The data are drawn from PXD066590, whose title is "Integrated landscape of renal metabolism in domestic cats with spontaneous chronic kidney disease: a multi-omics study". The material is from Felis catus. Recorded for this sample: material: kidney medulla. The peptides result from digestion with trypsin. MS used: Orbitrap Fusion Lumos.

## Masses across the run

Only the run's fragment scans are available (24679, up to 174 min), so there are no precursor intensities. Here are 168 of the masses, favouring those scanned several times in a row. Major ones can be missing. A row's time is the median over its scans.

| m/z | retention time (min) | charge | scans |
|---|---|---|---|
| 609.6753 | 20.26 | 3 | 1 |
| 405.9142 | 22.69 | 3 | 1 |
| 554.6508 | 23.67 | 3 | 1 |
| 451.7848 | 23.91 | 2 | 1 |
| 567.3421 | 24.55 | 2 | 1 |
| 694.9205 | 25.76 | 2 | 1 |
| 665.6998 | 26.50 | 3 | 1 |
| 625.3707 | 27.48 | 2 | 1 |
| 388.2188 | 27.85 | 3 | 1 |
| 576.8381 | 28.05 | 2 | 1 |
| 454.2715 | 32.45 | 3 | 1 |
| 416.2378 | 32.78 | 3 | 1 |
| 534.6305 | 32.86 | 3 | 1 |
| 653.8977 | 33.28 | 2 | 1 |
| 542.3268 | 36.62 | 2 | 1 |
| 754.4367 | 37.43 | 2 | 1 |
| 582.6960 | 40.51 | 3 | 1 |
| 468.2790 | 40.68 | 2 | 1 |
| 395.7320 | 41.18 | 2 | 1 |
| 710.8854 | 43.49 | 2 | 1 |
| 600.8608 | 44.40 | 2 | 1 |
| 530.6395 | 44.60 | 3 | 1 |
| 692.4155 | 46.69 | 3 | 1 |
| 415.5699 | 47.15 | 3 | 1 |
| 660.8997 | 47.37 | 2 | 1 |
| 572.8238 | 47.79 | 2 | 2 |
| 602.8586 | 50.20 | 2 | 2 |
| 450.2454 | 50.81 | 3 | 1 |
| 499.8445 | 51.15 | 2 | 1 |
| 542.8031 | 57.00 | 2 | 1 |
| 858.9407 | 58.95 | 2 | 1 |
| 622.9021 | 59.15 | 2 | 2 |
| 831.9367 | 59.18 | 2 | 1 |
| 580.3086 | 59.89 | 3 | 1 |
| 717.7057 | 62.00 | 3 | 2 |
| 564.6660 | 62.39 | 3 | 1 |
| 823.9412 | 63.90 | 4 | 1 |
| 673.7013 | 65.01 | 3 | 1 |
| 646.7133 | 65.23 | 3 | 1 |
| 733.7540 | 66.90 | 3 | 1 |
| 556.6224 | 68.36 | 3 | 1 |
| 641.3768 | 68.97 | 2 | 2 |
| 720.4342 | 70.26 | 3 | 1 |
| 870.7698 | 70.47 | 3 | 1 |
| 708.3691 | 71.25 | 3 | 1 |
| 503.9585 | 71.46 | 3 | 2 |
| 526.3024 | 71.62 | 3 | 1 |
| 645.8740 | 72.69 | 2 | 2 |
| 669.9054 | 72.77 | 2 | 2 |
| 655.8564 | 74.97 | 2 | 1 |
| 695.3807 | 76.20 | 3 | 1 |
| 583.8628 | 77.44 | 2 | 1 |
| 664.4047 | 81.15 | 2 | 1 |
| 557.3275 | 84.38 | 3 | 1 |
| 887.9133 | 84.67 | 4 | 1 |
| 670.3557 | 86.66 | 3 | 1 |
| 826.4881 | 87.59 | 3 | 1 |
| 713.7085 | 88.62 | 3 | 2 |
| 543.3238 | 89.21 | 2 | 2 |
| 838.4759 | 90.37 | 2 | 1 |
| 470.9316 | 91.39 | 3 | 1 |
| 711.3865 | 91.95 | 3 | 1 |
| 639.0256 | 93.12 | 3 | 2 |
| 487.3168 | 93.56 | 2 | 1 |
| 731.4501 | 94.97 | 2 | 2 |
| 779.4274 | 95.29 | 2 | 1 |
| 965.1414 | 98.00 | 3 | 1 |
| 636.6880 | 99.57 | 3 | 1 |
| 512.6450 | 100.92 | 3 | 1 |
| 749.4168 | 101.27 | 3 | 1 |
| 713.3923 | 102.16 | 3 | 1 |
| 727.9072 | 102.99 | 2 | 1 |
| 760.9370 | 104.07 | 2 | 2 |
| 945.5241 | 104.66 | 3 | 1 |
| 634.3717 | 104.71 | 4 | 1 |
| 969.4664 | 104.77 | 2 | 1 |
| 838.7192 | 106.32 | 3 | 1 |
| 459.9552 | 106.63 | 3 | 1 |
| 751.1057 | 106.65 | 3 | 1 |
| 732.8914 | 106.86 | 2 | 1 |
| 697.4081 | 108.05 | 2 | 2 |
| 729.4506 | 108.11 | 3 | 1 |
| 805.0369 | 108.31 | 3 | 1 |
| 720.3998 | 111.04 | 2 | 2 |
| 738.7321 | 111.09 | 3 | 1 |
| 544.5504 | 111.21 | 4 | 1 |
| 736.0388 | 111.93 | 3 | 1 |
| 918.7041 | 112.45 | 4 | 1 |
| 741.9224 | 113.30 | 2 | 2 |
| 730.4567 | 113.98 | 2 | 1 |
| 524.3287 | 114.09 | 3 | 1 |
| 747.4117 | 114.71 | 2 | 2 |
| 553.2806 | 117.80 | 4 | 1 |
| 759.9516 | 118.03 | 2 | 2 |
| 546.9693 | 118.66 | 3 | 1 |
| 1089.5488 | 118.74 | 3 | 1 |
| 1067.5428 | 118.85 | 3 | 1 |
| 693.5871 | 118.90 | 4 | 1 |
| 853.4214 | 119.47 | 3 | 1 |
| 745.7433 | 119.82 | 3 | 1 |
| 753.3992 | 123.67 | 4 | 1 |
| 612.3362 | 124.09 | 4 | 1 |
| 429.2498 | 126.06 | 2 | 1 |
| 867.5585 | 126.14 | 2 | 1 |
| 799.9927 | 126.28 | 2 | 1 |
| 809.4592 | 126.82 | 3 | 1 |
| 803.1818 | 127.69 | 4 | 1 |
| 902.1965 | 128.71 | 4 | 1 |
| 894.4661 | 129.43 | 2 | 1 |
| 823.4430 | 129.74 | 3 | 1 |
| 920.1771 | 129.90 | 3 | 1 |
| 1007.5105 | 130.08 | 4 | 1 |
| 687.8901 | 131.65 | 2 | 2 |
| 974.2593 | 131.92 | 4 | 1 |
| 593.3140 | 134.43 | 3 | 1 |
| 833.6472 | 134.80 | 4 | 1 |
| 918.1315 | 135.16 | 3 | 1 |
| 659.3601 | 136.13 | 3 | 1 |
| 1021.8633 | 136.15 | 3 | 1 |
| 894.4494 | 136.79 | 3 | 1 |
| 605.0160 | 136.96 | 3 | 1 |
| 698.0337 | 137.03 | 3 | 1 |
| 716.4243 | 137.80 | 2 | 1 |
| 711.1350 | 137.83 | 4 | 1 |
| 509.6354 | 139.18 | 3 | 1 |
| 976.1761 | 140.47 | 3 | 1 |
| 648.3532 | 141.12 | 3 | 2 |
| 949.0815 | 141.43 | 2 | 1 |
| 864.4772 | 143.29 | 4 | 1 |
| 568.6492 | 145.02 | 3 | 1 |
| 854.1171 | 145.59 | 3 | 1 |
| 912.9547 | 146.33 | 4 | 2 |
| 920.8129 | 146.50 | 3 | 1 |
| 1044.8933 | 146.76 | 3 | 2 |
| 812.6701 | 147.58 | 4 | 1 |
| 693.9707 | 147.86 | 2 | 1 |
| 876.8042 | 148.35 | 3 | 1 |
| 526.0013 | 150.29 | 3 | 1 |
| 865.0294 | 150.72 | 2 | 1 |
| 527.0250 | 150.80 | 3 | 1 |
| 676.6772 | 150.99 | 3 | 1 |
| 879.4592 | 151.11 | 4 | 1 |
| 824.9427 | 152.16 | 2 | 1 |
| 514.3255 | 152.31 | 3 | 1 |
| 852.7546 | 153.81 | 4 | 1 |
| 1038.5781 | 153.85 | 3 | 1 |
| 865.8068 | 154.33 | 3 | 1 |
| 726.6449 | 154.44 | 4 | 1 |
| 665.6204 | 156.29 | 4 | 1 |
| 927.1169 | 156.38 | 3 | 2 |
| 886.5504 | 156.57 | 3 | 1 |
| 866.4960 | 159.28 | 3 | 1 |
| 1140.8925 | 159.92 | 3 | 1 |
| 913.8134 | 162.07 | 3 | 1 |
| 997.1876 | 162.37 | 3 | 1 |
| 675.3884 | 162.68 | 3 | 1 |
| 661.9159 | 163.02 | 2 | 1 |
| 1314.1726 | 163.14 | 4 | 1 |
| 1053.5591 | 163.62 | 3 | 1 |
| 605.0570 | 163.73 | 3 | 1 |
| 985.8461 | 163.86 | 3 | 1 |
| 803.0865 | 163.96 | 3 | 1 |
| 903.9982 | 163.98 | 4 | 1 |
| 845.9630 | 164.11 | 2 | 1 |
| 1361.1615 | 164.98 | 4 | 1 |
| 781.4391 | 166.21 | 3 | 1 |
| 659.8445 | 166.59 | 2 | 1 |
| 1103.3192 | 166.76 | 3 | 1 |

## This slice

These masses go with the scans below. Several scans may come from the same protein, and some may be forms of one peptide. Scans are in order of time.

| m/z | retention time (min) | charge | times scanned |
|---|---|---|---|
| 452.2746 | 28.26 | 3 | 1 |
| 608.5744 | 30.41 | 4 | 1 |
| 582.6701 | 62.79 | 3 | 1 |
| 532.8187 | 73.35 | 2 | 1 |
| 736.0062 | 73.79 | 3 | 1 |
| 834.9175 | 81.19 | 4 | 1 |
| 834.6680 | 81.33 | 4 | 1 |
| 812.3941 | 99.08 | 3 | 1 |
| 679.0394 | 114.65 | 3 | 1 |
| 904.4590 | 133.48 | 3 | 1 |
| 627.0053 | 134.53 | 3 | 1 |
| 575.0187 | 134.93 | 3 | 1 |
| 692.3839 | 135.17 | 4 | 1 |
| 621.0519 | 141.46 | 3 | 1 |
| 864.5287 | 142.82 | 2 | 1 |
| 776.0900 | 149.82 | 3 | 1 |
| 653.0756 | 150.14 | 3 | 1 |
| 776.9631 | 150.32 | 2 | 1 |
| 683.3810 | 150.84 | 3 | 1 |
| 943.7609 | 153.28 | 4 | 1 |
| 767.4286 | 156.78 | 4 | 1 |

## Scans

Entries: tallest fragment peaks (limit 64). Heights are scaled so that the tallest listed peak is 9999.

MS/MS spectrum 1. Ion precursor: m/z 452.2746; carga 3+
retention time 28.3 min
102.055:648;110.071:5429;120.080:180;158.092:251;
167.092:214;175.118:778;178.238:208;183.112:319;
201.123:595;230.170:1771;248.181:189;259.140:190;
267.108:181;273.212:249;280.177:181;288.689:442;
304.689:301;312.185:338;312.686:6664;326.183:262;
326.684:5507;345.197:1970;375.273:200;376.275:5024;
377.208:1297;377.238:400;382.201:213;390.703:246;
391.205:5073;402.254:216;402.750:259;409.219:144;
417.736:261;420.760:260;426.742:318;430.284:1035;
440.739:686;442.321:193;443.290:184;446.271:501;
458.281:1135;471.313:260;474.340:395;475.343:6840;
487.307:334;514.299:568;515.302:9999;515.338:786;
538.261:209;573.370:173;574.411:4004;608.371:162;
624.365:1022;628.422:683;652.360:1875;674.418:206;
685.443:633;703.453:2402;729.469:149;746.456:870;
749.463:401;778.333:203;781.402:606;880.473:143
Leading candidate: (tmt)-DIGHEVVK(tmt) - almost certain
Matched peaks: 102.055 = imm. E | 110.071 = imm. H | 230.170 = tag ion | 267.108 = int. HE | 326.684 = b4^2+ | 345.197 = b1 | 376.275 = y1 | 382.201 = b5-18^2+ | 391.205 = b5^2+ | 420.760 = y5^2+ | 430.284 = a2 | 440.739 = b6^2+ | 446.271 = parent-18^3+ | 458.281 = b2 | 475.343 = y2 | 487.307 = a3 | 515.302 = b3 | 574.411 = y3 | 624.365 = a4 | 652.360 = b4 | 685.443 = y4-18 | 703.453 = y4 | 781.402 = b5 | 880.473 = b6

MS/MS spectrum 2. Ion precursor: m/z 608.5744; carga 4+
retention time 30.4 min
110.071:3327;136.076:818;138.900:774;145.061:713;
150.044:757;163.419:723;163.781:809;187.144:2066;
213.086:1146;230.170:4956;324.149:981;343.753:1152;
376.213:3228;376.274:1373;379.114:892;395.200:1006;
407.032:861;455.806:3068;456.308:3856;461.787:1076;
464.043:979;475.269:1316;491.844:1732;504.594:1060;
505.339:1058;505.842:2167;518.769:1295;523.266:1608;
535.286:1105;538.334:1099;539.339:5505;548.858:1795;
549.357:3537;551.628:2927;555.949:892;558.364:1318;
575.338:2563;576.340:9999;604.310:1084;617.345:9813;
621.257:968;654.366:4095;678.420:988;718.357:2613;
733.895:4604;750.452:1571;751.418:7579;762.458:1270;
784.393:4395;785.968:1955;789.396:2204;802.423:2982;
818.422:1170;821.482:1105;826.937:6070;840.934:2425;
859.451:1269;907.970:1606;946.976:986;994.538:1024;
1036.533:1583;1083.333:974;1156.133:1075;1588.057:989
Leading candidate: SGK(tmt)DPNHYRPEGLPDK(tmt)Y - almost certain
Matched peaks: 110.071 = imm. H | 136.076 = imm. Y | 145.061 = b2 | 213.086 = int. DP | 230.170 = tag ion | 376.213 = y4^2+ | 523.266 = b12^3+ | 535.286 = y11^3+ | 539.339 = y2 | 617.345 = b4 | 654.366 = y3 | 733.895 = y10^2+ | 751.418 = y4 | 784.393 = b12^2+ | 802.423 = y11^2+ | 840.934 = b13^2+ | 859.451 = y12^2+ | 907.970 = y13^2+ | 946.976 = b15^2+

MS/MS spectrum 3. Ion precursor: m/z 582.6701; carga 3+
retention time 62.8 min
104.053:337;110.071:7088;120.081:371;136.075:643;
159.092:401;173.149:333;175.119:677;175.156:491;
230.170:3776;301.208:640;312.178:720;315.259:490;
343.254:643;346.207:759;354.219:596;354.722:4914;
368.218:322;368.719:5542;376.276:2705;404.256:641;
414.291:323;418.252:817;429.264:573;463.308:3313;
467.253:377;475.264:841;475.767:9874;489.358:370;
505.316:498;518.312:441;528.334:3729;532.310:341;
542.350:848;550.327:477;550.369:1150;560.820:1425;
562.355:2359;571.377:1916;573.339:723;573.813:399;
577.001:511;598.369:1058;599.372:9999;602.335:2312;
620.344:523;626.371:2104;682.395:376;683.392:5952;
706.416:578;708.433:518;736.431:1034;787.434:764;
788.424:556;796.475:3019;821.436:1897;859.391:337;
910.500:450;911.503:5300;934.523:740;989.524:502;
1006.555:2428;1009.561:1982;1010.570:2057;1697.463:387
Leading candidate: (tmt)-ALNAHVDLGYSK(tmt) - almost certain
Matched peaks: 110.071 = imm. H | 136.075 = imm. Y | 230.170 = tag ion | 301.208 = b1 | 368.719 = b5^2+ | 376.276 = y1 | 414.291 = b2 | 418.252 = b6^2+ | 463.308 = y2 | 467.253 = b7-17^2+ | 475.767 = b7^2+ | 528.334 = b3 | 532.310 = b8^2+ | 560.820 = b9^2+ | 571.377 = a4 | 599.372 = b4 | 626.371 = y3 | 683.392 = y4 | 708.433 = a5 | 736.431 = b5 | 796.475 = y5 | 911.503 = y6 | 1010.570 = y7

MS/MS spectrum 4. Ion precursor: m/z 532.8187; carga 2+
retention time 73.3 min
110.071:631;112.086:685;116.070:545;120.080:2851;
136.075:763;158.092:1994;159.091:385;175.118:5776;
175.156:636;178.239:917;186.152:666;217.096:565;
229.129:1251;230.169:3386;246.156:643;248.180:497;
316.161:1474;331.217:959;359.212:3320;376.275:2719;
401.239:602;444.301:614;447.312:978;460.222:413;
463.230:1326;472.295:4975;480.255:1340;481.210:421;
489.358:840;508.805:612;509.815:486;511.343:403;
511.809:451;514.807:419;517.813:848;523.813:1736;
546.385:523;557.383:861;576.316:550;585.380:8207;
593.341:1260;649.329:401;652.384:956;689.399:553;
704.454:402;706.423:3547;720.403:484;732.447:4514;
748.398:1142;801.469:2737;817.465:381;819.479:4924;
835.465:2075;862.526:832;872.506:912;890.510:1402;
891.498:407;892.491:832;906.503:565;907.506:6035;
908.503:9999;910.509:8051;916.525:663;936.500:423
Leading candidate: (tmt)-ELIFSAR - almost certain
Matched peaks: 112.086 = imm. R-17 | 120.080 = imm. F | 158.092 = y1-17 | 175.118 = y1 | 229.129 = y2-17 | 230.169 = tag ion | 246.156 = y2 | 316.161 = y3-17 | 331.217 = a1 | 359.212 = b1 | 444.301 = a2 | 463.230 = y4-17 | 472.295 = b2 | 480.255 = y4 | 523.813 = parent-18^2+ | 557.383 = a3 | 576.316 = y5-17 | 585.380 = b3 | 593.341 = y5 | 689.399 = y6-17 | 704.454 = a4 | 706.423 = y6 | 732.447 = b4 | 801.469 = b5-18 | 819.479 = b5 | 862.526 = a6 | 872.506 = b6-18 | 890.510 = b6

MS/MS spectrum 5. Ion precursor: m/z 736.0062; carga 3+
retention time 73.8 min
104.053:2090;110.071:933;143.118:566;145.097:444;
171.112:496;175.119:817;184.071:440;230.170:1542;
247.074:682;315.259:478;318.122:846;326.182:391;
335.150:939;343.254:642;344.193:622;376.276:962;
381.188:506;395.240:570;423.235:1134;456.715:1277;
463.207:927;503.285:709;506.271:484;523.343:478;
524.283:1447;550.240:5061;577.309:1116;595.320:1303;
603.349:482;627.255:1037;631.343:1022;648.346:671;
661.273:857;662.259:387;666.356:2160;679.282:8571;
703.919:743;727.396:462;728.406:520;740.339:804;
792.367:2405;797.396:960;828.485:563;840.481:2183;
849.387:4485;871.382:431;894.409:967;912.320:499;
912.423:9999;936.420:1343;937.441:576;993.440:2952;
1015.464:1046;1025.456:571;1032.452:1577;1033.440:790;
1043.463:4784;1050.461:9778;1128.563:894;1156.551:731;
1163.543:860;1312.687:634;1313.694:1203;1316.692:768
Leading candidate: TAIHTAAMDMLGGSGIESQC(cam)R - almost certain
Matched peaks: 104.053 = imm. M | 110.071 = imm. H | 143.118 = int. LG-28 | 145.097 = a2 | 171.112 = int. LG | 175.119 = y1 | 247.074 = int. MD | 318.122 = y2-17 | 335.150 = y2 | 381.188 = int. HTAA | 395.240 = a4 | 423.235 = b4 | 456.715 = b9^2+ | 463.207 = y3 | 506.271 = b5-18 | 524.283 = b5 | 550.240 = y4 | 577.309 = b6-18 | 595.320 = b6 | 648.346 = b7-18 | 661.273 = y5-18 | 662.259 = y5-17 | 666.356 = b7 | 679.282 = y5 | 792.367 = y6 | 797.396 = b8 | 849.387 = y7 | 894.409 = b9-18 | 912.423 = b9 | 936.420 = y8 | 993.440 = y9 | 1015.464 = a10 | 1025.456 = b10-18 | 1032.452 = y10-18 | 1033.440 = y10-17 | 1043.463 = b10 | 1050.461 = y10 | 1156.551 = b11 | 1163.543 = y11

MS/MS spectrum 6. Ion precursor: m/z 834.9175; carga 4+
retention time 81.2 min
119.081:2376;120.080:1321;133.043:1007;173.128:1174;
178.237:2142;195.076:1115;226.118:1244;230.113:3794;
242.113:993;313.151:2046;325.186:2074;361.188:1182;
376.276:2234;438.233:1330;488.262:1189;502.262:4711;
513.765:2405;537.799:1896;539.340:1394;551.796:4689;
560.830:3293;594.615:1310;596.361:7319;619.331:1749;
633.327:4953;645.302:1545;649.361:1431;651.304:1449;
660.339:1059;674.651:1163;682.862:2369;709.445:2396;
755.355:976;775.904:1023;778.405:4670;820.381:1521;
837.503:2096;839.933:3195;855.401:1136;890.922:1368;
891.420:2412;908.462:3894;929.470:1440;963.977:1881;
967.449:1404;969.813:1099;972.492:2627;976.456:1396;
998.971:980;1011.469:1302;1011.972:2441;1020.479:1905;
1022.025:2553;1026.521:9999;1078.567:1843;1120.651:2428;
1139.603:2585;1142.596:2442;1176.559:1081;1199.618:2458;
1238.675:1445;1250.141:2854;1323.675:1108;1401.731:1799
Leading candidate: (tmt)-IDSDGGVSTN(deam)HTSHAASTAPSGFAGAIGYK(tmt) at M+1 - highly likely
Matched peaks: 120.080 = imm. F | 230.113 = int. AAS | 242.113 = int. PSG | 313.151 = int. APSG | 376.276 = y1 | 539.340 = y2 | 596.361 = y3 | 660.339 = b4 | 709.445 = y4 | 837.503 = y6 | 855.401 = b15^2+ | 890.922 = b16^2+ | 891.420 = b16^2+ M+1 | 1011.469 = b19-18^2+ | 1011.972 = b19-17^2+ | 1020.479 = b19^2+ | 1176.559 = b10

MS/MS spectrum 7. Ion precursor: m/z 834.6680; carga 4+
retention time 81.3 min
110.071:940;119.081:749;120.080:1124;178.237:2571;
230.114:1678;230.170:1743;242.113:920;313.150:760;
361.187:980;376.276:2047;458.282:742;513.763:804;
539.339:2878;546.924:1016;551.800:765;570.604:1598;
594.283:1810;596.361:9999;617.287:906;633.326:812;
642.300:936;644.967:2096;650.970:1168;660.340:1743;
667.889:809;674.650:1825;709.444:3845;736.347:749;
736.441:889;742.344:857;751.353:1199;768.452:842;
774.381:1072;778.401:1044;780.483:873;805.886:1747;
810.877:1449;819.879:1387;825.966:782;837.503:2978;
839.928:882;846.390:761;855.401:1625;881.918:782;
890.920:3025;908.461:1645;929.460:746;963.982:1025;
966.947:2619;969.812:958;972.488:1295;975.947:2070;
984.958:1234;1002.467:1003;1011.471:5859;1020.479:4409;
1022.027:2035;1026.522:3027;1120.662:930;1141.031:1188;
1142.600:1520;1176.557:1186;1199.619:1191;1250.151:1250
Leading candidate: (tmt)-IDSDGGVSTN(deam)HTSHAASTAPSGFAGAIGYK(tmt) - highly likely
Matched peaks: 110.071 = imm. H | 120.080 = imm. F | 230.114 = int. AAS | 230.170 = tag ion | 242.113 = int. PSG | 313.150 = int. APSG | 376.276 = y1 | 458.282 = b2 | 539.339 = y2 | 546.924 = b14^3+ | 570.604 = b15^3+ | 594.283 = b16^3+ | 596.361 = y3 | 660.340 = b4 | 709.444 = y4 | 742.344 = b13-18^2+ | 751.353 = b13^2+ | 774.381 = b6 | 780.483 = y5 | 810.877 = b14-18^2+ | 819.879 = b14^2+ | 837.503 = y6 | 846.390 = b15-18^2+ | 855.401 = b15^2+ | 881.918 = b16-18^2+ | 890.920 = b16^2+ | 975.947 = b18-18^2+ | 984.958 = b18^2+ | 1011.471 = b19-18^2+ | 1020.479 = b19^2+ | 1141.031 = b22^2+ | 1176.557 = b10

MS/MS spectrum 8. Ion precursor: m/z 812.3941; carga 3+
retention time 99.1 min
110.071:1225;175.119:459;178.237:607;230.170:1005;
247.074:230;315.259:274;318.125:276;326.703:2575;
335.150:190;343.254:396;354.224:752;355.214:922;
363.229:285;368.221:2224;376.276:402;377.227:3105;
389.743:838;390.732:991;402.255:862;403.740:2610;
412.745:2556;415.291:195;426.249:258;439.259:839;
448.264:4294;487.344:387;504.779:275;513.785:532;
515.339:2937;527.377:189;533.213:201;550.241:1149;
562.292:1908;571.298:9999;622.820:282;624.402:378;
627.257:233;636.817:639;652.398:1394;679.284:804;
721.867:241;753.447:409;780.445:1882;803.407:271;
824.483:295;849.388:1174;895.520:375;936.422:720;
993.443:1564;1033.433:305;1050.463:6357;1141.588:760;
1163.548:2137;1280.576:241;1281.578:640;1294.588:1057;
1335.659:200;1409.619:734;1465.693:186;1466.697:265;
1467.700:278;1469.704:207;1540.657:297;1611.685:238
Against scan 5, the neutral mass is about 229.16 Da heavier. Shared peaks include that scan's y2, y4, y5, y7, y8, y9, y10 and y11. Moved by the same mass: scan 5's b4 to 652.398, b5 to 753.447, b6 to 824.483, b7 to 895.520, b9 to 1141.588.
Leading candidate: (tmt)-TAIHTAAMDMLGGSGIESQC(cam)R - almost certain
Matched peaks: 110.071 = imm. H | 175.119 = y1 | 230.170 = tag ion | 247.074 = int. MD | 318.125 = y2-17 | 326.703 = b4^2+ | 335.150 = y2 | 368.221 = b5-18^2+ | 377.227 = b5^2+ | 402.255 = b2 | 403.740 = b6-18^2+ | 412.745 = b6^2+ | 439.259 = b7-18^2+ | 448.264 = b7^2+ | 487.344 = a3 | 504.779 = b8-18^2+ | 513.785 = b8^2+ | 515.339 = b3 | 533.213 = y4-17 | 550.241 = y4 | 562.292 = b9-18^2+ | 571.298 = b9^2+ | 624.402 = a4 | 636.817 = b10^2+ | 652.398 = b4 | 679.284 = y5 | 721.867 = b12^2+ | 753.447 = b5 | 824.483 = b6 | 849.388 = y7 | 895.520 = b7 | 936.422 = y8 | 993.443 = y9 | 1033.433 = y10-17 | 1050.463 = y10 | 1141.588 = b9 | 1163.548 = y11 | 1294.588 = y12 | 1409.619 = y13 | 1540.657 = y14 | 1611.685 = y15

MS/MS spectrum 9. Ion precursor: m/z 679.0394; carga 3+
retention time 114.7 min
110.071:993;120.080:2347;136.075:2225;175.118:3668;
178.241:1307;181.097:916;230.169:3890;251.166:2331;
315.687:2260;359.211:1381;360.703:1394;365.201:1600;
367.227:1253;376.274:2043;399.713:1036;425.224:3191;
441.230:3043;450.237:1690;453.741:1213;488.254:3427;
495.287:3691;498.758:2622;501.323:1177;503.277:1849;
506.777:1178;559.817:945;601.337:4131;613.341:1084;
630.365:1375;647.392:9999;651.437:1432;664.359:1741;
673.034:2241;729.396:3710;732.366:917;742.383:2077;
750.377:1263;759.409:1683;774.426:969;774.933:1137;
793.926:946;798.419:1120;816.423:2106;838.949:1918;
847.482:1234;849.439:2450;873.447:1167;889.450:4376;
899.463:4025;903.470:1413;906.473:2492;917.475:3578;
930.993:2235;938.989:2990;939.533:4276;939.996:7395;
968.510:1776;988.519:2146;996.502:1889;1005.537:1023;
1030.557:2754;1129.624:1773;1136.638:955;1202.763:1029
Leading candidate: (tmt)-EELQSTLVFEEIGRR - almost certain
Matched peaks: 120.080 = imm. F | 175.118 = y1 | 230.169 = tag ion | 251.166 = y4^2+ | 315.687 = y5^2+ | 359.211 = b1 | 453.741 = y7^2+ | 488.254 = b2 | 501.323 = y4 | 503.277 = y8^2+ | 559.817 = y9^2+ | 601.337 = b3 | 613.341 = y5-17 | 630.365 = y5 | 673.034 = parent-18^3+ | 729.396 = b4 | 742.383 = y6-17 | 759.409 = y6 | 774.426 = y13^2+ | 774.933 = y13^2+ M+1 | 798.419 = b5-18 | 816.423 = b5 | 838.949 = y14^2+ | 889.450 = y7-17 | 899.463 = b6-18 | 906.473 = y7 | 917.475 = b6 | 930.993 = b14^2+ | 988.519 = y8-17 | 1005.537 = y8 | 1030.557 = b7 | 1129.624 = b8

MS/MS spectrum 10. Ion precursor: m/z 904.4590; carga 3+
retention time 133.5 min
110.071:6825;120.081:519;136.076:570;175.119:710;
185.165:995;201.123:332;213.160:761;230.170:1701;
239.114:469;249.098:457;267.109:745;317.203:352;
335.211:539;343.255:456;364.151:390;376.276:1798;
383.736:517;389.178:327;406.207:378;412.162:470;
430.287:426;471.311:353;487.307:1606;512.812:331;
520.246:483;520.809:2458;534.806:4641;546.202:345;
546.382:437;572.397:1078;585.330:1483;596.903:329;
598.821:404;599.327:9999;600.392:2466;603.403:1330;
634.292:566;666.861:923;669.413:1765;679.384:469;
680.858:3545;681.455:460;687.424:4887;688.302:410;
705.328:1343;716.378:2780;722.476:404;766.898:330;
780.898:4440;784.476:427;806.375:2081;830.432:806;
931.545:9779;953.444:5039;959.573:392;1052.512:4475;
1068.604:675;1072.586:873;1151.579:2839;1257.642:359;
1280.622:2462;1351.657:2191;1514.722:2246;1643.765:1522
Leading candidate: (tmt)-SLGISPFHEYAEVVFTANNSGSR - almost certain
Matched peaks: 110.071 = imm. H | 120.081 = imm. F | 136.076 = imm. Y | 175.119 = y1 | 201.123 = int. IS | 230.170 = tag ion | 239.114 = int. HE-28 | 249.098 = int. HE-18 | 267.109 = int. HE | 317.203 = b1 | 364.151 = int. EYA | 389.178 = y4-17 | 406.207 = y4 | 430.287 = b2 | 487.307 = b3 | 520.246 = y5 | 534.806 = b8^2+ | 572.397 = a4 | 599.327 = b9^2+ | 600.392 = b4 | 634.292 = y6 | 669.413 = b5-18 | 680.858 = b10^2+ | 687.424 = b5 | 688.302 = y7-17 | 705.328 = y7 | 716.378 = b11^2+ | 780.898 = b12^2+ | 784.476 = b6 | 806.375 = y8 | 830.432 = b13^2+ | 931.545 = b7 | 953.444 = y9 | 1052.512 = y10 | 1068.604 = b8 | 1151.579 = y11 | 1280.622 = y12 | 1351.657 = y13 | 1514.722 = y14 | 1643.765 = y15

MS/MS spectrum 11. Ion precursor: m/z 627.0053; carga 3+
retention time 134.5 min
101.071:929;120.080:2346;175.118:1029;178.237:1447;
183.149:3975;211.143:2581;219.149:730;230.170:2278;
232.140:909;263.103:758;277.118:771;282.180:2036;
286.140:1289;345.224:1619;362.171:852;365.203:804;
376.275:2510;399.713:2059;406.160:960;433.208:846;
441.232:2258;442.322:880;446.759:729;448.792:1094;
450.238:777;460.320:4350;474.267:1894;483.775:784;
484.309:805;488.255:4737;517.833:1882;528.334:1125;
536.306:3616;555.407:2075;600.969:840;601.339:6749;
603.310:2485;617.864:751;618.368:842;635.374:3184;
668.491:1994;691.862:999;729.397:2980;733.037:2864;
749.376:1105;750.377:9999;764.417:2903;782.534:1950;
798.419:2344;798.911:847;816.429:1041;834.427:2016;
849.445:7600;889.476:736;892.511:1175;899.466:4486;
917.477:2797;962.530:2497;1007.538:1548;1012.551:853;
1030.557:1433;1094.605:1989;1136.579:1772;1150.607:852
Compared with scan 9, this peptide measures about 156.10 Da lighter. Recurring here: scan 9's b2, b3, b4, b5, b6, b7 and y1. Shifted by that mass: that scan's y4 to 345.224 (y3 here), y5 to 474.267 (y4 here), y6 to 603.310 (y5 here), y7 to 750.377 (y6 here), y8 to 849.445 (y7 here).
Leading candidate: (tmt)-EELQSTLVFEEIGR - almost certain
Matched peaks: 101.071 = imm. Q | 120.080 = imm. F | 175.118 = y1 | 230.170 = tag ion | 232.140 = y2 | 277.118 = int. FE | 345.224 = y3 | 406.160 = int. FEE | 474.267 = y4 | 488.255 = b2 | 601.339 = b3 | 603.310 = y5 | 729.397 = b4 | 750.377 = y6 | 798.419 = b5-18 | 816.429 = b5 | 849.445 = y7 | 889.476 = a6 | 899.466 = b6-18 | 917.477 = b6 | 962.530 = y8 | 1012.551 = b7-18 | 1030.557 = b7 | 1150.607 = y10

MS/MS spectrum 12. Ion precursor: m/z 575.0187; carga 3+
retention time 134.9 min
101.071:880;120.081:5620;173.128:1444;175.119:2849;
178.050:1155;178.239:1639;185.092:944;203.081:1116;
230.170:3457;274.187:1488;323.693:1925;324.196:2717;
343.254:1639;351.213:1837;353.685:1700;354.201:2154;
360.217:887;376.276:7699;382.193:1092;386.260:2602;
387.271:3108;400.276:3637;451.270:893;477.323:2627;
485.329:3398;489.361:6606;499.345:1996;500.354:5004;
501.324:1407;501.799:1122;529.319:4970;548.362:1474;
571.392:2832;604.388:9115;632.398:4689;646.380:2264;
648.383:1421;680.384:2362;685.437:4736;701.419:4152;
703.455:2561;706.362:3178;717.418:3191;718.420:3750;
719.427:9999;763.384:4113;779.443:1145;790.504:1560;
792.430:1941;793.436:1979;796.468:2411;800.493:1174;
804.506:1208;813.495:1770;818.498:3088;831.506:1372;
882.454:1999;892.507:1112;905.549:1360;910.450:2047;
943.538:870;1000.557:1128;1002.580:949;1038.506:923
Leading candidate: (tmt)-GVVFSVTTVDLK(tmt) - almost certain
Matched peaks: 120.081 = imm. F | 230.170 = tag ion | 376.276 = y1 | 386.260 = b2 | 485.329 = b3 | 489.361 = y2 | 604.388 = y3 | 632.398 = b4 | 701.419 = b5-18 | 703.455 = y4 | 719.427 = b5 | 790.504 = a6 | 800.493 = b6-18 | 804.506 = y5 | 818.498 = b6 | 905.549 = y6 | 1002.580 = b8-18
Likely also present: (tmt)-VGLM(ox)AIVDEATK(tmt), charge 3, m/z 574.34; its peaks: 477.323 = y2 | 499.345 = b3 | 548.362 = y3 | 646.380 = b4 | 717.418 = b5 | 792.430 = y5

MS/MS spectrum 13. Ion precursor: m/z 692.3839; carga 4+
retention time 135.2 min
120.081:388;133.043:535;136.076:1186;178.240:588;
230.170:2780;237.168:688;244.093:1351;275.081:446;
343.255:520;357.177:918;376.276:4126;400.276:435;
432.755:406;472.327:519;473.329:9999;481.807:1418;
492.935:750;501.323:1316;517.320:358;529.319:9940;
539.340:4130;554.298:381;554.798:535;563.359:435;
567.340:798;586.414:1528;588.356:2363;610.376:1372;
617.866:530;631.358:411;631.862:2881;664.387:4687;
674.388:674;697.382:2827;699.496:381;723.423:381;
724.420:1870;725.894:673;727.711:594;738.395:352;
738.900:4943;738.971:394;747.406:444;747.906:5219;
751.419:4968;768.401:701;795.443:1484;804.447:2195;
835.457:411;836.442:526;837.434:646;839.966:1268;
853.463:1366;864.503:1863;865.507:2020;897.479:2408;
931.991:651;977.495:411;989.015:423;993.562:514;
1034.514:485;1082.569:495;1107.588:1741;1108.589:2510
Leading candidate: (tmt)-K(tmt)FLDGNEMTLADC(cam)NLLPK(tmt) - almost certain
Matched peaks: 120.081 = imm. F | 133.043 = imm. C(cam) | 230.170 = tag ion | 237.168 = y2^2+ | 244.093 = int. NE | 275.081 = int. C(cam)N | 376.276 = y1 | 473.329 = y2 | 481.807 = b4^2+ | 567.340 = b6^2+ | 586.414 = y3 | 631.862 = b7^2+ | 697.382 = b8^2+ | 699.496 = y4 | 738.900 = b9-18^2+ | 747.906 = b9^2+ | 795.443 = b10-18^2+ | 804.447 = b10^2+ | 839.966 = b11^2+ | 897.479 = b12^2+ | 977.495 = b13^2+ | 1034.514 = b14^2+
Likely also present: (tmt)-VTSAYLQDIENAYK(tmt), charge 3, m/z 691.71; its peaks: 517.320 = b3 | 539.340 = y2 | 588.356 = b4 | 610.376 = y3 | 724.420 = y4 | 751.419 = b5 | 853.463 = y5 | 864.503 = b6 | 1107.588 = b8

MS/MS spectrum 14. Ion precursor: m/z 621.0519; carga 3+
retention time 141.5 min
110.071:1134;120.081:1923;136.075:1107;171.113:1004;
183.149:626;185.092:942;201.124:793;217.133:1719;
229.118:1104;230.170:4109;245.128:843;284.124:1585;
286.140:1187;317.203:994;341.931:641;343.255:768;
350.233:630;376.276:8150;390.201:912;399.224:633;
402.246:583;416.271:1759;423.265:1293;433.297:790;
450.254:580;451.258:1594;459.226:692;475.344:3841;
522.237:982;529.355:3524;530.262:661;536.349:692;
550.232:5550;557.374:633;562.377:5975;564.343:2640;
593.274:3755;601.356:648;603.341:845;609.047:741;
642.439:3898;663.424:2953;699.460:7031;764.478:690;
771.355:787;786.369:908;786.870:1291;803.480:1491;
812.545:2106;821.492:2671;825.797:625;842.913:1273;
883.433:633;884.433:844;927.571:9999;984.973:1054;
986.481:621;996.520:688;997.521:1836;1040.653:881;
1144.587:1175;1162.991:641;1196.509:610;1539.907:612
Leading candidate: (tmt)-SVILGIDLGTTSVK(tmt) - almost certain
Matched peaks: 171.113 = int. LG | 201.124 = int. ID-28 | 229.118 = int. ID | 230.170 = tag ion | 286.140 = int. GID | 317.203 = b1 | 376.276 = y1 | 399.224 = int. LGID | 402.246 = y6-18^2+ | 416.271 = b2 | 475.344 = y2 | 529.355 = b3 | 562.377 = y3 | 601.356 = y10-18^2+ | 642.439 = b4 | 663.424 = y4 | 699.460 = b5 | 764.478 = y5 | 803.480 = y6-18 | 812.545 = b6 | 821.492 = y6 | 927.571 = b7 | 1040.653 = b8

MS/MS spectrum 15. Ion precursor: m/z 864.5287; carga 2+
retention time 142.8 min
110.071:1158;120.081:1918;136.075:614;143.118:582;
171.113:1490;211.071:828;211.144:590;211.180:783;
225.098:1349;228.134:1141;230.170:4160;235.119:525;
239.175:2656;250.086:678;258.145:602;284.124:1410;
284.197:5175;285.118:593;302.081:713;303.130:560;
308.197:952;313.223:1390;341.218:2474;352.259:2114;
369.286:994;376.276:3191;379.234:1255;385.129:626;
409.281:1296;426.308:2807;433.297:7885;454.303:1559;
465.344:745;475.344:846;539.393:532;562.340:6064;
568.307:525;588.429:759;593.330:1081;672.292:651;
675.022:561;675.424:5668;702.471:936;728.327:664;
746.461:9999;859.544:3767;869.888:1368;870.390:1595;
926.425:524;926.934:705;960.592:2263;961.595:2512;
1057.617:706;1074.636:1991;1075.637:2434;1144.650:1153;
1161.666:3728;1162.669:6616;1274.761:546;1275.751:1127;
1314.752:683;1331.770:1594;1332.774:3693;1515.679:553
Leading candidate: LGLLGLSNTIALEGK(tmt) - almost certain
Matched peaks: 143.118 = a2 | 171.113 = b2 | 230.170 = tag ion | 258.145 = int. GLS | 284.197 = b3 | 285.118 = int. SNT-18 | 303.130 = int. SNT | 341.218 = int. GLLG | 376.276 = y1 | 426.308 = a5 | 433.297 = y2 | 454.303 = b5 | 562.340 = y3 | 675.424 = y4 | 746.461 = y5 | 859.544 = y6 | 960.592 = y7 | 961.595 = y7 M+1 | 1057.617 = y8-17 | 1074.636 = y8 | 1075.637 = y8 M+1 | 1144.650 = y9-17 | 1161.666 = y9 | 1274.761 = y10 | 1314.752 = y11-17 | 1331.770 = y11

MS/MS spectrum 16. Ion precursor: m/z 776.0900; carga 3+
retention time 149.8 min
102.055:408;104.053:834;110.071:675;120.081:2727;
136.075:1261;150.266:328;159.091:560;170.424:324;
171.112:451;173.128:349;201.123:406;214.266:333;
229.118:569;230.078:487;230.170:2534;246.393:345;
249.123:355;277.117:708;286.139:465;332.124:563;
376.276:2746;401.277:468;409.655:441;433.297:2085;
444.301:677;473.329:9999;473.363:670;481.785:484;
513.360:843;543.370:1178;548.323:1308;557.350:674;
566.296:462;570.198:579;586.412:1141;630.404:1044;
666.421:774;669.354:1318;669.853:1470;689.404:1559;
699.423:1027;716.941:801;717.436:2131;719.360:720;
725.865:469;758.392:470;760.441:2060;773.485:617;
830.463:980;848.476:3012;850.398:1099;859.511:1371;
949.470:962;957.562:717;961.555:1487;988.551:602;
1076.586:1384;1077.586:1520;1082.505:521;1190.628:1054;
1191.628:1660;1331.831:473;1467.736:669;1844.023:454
Leading candidate: (tmt)-TLVSSMIDNFEVASEPK(tmt) at M+1 - almost certain
Matched peaks: 102.055 = imm. E | 104.053 = imm. M | 120.081 = imm. F | 171.112 = int. VA | 201.123 = int. ID-28 | 229.118 = int. ID | 230.078 = int. DN | 230.170 = tag ion | 249.123 = int. FE-28 | 277.117 = int. FE | 376.276 = y1 | 444.301 = b2 | 473.329 = y2 | 543.370 = b3 | 630.404 = b4 | 689.404 = y4 | 699.423 = b5-18 | 717.436 = b5 | 760.441 = y5 | 830.463 = b6-18 | 848.476 = b6 | 859.511 = y6 | 961.555 = b7 | 988.551 = y7 | 1076.586 = b8 | 1077.586 = b8 M+1 | 1190.628 = b9 | 1191.628 = b9 M+1

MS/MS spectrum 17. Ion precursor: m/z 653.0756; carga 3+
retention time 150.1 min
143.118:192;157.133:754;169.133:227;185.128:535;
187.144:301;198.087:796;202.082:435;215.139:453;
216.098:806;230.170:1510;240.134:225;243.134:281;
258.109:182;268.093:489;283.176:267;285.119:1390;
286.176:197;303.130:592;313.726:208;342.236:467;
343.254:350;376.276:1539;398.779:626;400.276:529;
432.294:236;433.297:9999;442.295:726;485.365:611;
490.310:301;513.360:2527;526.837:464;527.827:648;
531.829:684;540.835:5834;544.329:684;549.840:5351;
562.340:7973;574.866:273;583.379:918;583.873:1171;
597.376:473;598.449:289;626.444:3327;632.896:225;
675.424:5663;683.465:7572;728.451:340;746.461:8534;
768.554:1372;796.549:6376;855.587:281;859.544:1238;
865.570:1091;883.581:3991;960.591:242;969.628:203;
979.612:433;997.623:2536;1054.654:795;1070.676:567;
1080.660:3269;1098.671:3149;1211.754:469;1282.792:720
Compared with scan 15, the neutral mass is about 229.16 Da heavier. Shared peaks include scan 15's y1, y2, y3, y4, y5, y6 and y7. Moved by the same mass: scan 15's b2 to 400.276, b3 to 513.360, b5 to 683.465.
Leading candidate: (tmt)-LGLLGLSNTIALEGK(tmt) - almost certain
Matched peaks: 157.133 = int. IA-28 | 185.128 = int. IA | 187.144 = int. TI-28 | 198.087 = int. NT-18 | 202.082 = int. SN | 215.139 = int. TI | 216.098 = int. NT | 230.170 = tag ion | 243.134 = int. LE | 285.119 = int. SNT-18 | 286.176 = int. TIA | 303.130 = int. SNT | 343.254 = b1 | 376.276 = y1 | 400.276 = b2 | 433.297 = y2 | 485.365 = a3 | 513.360 = b3 | 544.329 = y3-18 | 562.340 = y3 | 598.449 = a4 | 626.444 = b4 | 675.424 = y4 | 683.465 = b5 | 728.451 = y5-18 | 746.461 = y5 | 768.554 = a6 | 796.549 = b6 | 855.587 = a7 | 859.544 = y6 | 865.570 = b7-18 | 883.581 = b7 | 960.591 = y7 | 969.628 = a8 | 979.612 = b8-18 | 997.623 = b8 | 1070.676 = a9 | 1080.660 = b9-18 | 1098.671 = b9 | 1211.754 = b10 | 1282.792 = b11

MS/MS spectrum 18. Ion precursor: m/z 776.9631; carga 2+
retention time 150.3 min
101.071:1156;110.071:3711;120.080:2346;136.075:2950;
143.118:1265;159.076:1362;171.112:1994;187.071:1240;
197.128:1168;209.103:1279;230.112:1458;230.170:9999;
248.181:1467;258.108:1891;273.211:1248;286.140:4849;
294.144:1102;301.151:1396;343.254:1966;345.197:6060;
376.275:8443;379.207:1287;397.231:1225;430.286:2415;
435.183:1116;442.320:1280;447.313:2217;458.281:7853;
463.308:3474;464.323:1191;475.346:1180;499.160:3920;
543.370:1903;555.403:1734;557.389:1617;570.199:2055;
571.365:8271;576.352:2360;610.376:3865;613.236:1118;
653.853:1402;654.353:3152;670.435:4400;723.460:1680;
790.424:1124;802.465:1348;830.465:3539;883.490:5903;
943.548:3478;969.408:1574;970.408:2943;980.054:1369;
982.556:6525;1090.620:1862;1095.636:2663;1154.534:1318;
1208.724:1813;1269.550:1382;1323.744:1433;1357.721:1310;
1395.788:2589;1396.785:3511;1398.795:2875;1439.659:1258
Leading candidate: (tmt)-DLIVC(cam)LFSK(tmt) - almost certain
Matched peaks: 120.080 = imm. F | 230.170 = tag ion | 345.197 = b1 | 376.275 = y1 | 430.286 = a2 | 458.281 = b2 | 463.308 = y2 | 543.370 = a3 | 571.365 = b3 | 610.376 = y3 | 670.435 = b4 | 723.460 = y4 | 802.465 = a5 | 830.465 = b5 | 883.490 = y5 | 943.548 = b6 | 982.556 = y6 | 1090.620 = b7 | 1095.636 = y7 | 1208.724 = y8

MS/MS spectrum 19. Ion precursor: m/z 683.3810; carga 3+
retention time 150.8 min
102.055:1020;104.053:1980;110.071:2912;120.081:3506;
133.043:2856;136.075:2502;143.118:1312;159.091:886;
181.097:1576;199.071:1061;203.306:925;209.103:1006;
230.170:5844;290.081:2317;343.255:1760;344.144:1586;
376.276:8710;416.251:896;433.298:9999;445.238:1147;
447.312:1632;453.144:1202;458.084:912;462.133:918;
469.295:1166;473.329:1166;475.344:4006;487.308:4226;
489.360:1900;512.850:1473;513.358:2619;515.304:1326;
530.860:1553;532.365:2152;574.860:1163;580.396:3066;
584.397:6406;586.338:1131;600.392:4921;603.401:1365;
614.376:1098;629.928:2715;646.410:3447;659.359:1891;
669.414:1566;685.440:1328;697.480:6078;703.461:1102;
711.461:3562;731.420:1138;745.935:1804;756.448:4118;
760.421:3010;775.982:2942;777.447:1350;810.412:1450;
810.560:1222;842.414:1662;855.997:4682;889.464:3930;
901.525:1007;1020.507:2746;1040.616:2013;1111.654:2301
Leading candidate: (tmt)-GIIAILDDAC(cam)MNVGK(tmt) - almost certain
Matched peaks: 104.053 = imm. M | 133.043 = imm. C(cam) | 230.170 = tag ion | 344.144 = int. LDD | 376.276 = y1 | 433.298 = y2 | 513.358 = b3 | 532.365 = y3 | 584.397 = b4 | 646.410 = y4 | 697.480 = b5 | 760.421 = y5-17 | 777.447 = y5 | 810.560 = b6 | 1040.616 = b8 | 1111.654 = b9

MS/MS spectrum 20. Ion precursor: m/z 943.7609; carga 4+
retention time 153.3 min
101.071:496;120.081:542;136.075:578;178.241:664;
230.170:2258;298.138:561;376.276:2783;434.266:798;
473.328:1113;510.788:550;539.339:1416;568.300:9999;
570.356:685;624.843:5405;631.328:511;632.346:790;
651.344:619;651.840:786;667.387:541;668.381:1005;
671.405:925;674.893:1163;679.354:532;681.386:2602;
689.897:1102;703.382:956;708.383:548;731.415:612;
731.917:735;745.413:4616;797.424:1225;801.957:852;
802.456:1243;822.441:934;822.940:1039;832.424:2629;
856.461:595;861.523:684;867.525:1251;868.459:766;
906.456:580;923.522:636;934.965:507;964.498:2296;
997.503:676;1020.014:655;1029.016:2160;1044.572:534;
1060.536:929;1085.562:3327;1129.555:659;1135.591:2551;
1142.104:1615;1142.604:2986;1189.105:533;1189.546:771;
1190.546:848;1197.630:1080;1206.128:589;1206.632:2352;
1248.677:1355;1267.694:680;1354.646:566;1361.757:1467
Leading candidate: (tmt)-RLEAAYSDLLQLLESEK(tmt)DLEEAEEYK(tmt) - almost certain
Matched peaks: 101.071 = imm. Q | 136.075 = imm. Y | 230.170 = tag ion | 376.276 = y1 | 510.788 = b7^2+ | 539.339 = y2 | 568.300 = b8^2+ | 624.843 = b9^2+ | 668.381 = y3 | 681.386 = b10^2+ | 703.382 = int. ESEK(tmt) | 745.413 = b11^2+ | 797.424 = y4 | 801.957 = b12^2+ | 802.456 = b12^2+ M+1 | 856.461 = y10^2+ | 868.459 = y5 | 964.498 = y12^2+ | 997.503 = y6 | 1020.014 = y13-18^2+ | 1029.016 = y13^2+ | 1085.562 = y14^2+ | 1135.591 = b8 | 1142.104 = y15^2+ | 1142.604 = y15^2+ M+1 | 1197.630 = y16-17^2+ | 1206.128 = y16^2+ | 1248.677 = b9 | 1354.646 = y9 | 1361.757 = b10

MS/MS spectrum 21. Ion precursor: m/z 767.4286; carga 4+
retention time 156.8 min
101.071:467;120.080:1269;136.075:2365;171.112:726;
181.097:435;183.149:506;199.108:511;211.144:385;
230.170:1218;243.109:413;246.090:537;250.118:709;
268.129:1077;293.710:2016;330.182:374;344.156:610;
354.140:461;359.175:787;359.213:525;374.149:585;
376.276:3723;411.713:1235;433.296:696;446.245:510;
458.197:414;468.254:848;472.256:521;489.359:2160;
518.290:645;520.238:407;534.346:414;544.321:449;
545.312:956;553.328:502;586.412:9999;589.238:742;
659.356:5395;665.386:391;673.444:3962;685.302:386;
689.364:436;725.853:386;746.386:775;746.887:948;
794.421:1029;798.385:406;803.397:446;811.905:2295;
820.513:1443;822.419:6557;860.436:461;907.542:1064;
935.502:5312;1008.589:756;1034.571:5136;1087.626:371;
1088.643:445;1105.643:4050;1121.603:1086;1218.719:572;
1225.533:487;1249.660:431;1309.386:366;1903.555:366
Leading candidate: (tmt)-ESVNYLVSQQNMLLLPTSFSPLK(tmt) - almost certain
Matched peaks: 101.071 = imm. Q | 120.080 = imm. F | 136.075 = imm. Y | 171.112 = int. PT-28 | 181.097 = int. PT-18 | 183.149 = int. LP-28 | 199.108 = int. PT | 211.144 = int. LP | 230.170 = tag ion | 243.109 = int. QN | 246.090 = int. NM | 293.710 = y3^2+ | 344.156 = int. SQQ | 359.175 = int. NML | 359.213 = b1 | 374.149 = int. QNM | 376.276 = y1 | 446.245 = b2 | 458.197 = int. SQQN | 472.256 = int. NMLL | 489.359 = y2 | 520.238 = int. PTSFS | 544.321 = y8-18^2+ | 545.312 = b3 | 553.328 = y8^2+ | 586.412 = y3 | 659.356 = b4 | 673.444 = y4 | 794.421 = a5 | 820.513 = y5 | 822.419 = b5 | 907.542 = y6 | 935.502 = b6 | 1008.589 = y7 | 1034.571 = b7 | 1087.626 = y8-18 | 1105.643 = y8 | 1121.603 = b8 | 1218.719 = y9 | 1249.660 = b9

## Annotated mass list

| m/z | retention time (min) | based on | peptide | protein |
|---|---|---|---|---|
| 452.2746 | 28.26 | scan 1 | (tmt)-DIGHEVVK(tmt) | HSD17B4 |
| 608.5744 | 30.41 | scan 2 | SGK(tmt)DPNHYRPEGLPDK(tmt)Y | a variant or close relative of SAA1 |
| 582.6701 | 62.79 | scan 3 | (tmt)-ALNAHVDLGYSK(tmt) | NIPSNAP3B |
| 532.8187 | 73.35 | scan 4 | (tmt)-ELIFSAR | AUH |
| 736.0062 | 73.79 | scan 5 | TAIHTAAMDMLGGSGIESQC(cam)R | HSDL2 |
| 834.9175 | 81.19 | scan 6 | (tmt)-IDSDGGVSTN(deam)HTSHAASTAPSGFAGAIGYK(tmt) at M+1 | HSD17B4 |
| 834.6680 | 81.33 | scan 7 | (tmt)-IDSDGGVSTN(deam)HTSHAASTAPSGFAGAIGYK(tmt) | HSD17B4 |
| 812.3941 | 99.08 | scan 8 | (tmt)-TAIHTAAMDMLGGSGIESQC(cam)R | HSDL2 |
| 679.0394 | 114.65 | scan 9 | (tmt)-EELQSTLVFEEIGRR | HSD17B4 |
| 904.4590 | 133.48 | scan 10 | (tmt)-SLGISPFHEYAEVVFTANNSGSR | TTR |
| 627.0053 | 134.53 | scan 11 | (tmt)-EELQSTLVFEEIGR | HSD17B4 |
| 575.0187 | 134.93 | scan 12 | (tmt)-GVVFSVTTVDLK(tmt) | CLIC4 |
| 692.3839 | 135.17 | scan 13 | (tmt)-K(tmt)FLDGNEMTLADC(cam)NLLPK(tmt) | CLIC4 |
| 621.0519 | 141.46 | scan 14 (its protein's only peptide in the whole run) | (tmt)-SVILGIDLGTTSVK(tmt) | Carbohydrate kinase FGGY N-terminal domain-containing protein (A0ABI7ZVS4) (rests on one peptide) |
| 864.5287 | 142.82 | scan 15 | LGLLGLSNTIALEGK(tmt) | HSD17B4 |
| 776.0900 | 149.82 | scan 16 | (tmt)-TLVSSMIDNFEVASEPK(tmt) at M+1 | COL6A6 |
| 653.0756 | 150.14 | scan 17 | (tmt)-LGLLGLSNTIALEGK(tmt) | HSD17B4 |
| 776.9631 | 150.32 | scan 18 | (tmt)-DLIVC(cam)LFSK(tmt) | MYO1E |
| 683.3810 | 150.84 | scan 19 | (tmt)-GIIAILDDAC(cam)MNVGK(tmt) | MYO1E |
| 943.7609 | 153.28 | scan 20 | (tmt)-RLEAAYSDLLQLLESEK(tmt)DLEEAEEYK(tmt) | TBCA |
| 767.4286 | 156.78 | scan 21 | (tmt)-ESVNYLVSQQNMLLLPTSFSPLK(tmt) | NIPSNAP3B |

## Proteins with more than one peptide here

- Scans 1, 6, 7, 9, 11, 15 and 17: 5 peptides of Ketoreductase domain-containing protein (HSD17B4, A0ABI7YJ45). These scans cover residues 169-183, 302-331, 596-610 and 613-620 of its 712 residues.
- Scans 3 and 21: 2 peptides of NIPSNAP domain-containing protein (NIPSNAP3B, A0ABI7WQD2). These scans cover residues 167-178 and 224-246 of its 246 residues.
- Scans 12 and 13: 2 peptides of Chloride intracellular channel protein (CLIC4, A0ABI8AD37). These scans cover residues 49-60 and 177-194 of its 253 residues.
- Scans 18 and 19: 2 peptides of Unconventional myosin-Id (MYO1E, A0ABI7Y7B4). These scans cover residues 507-521 and 982-990 of its 1062 residues.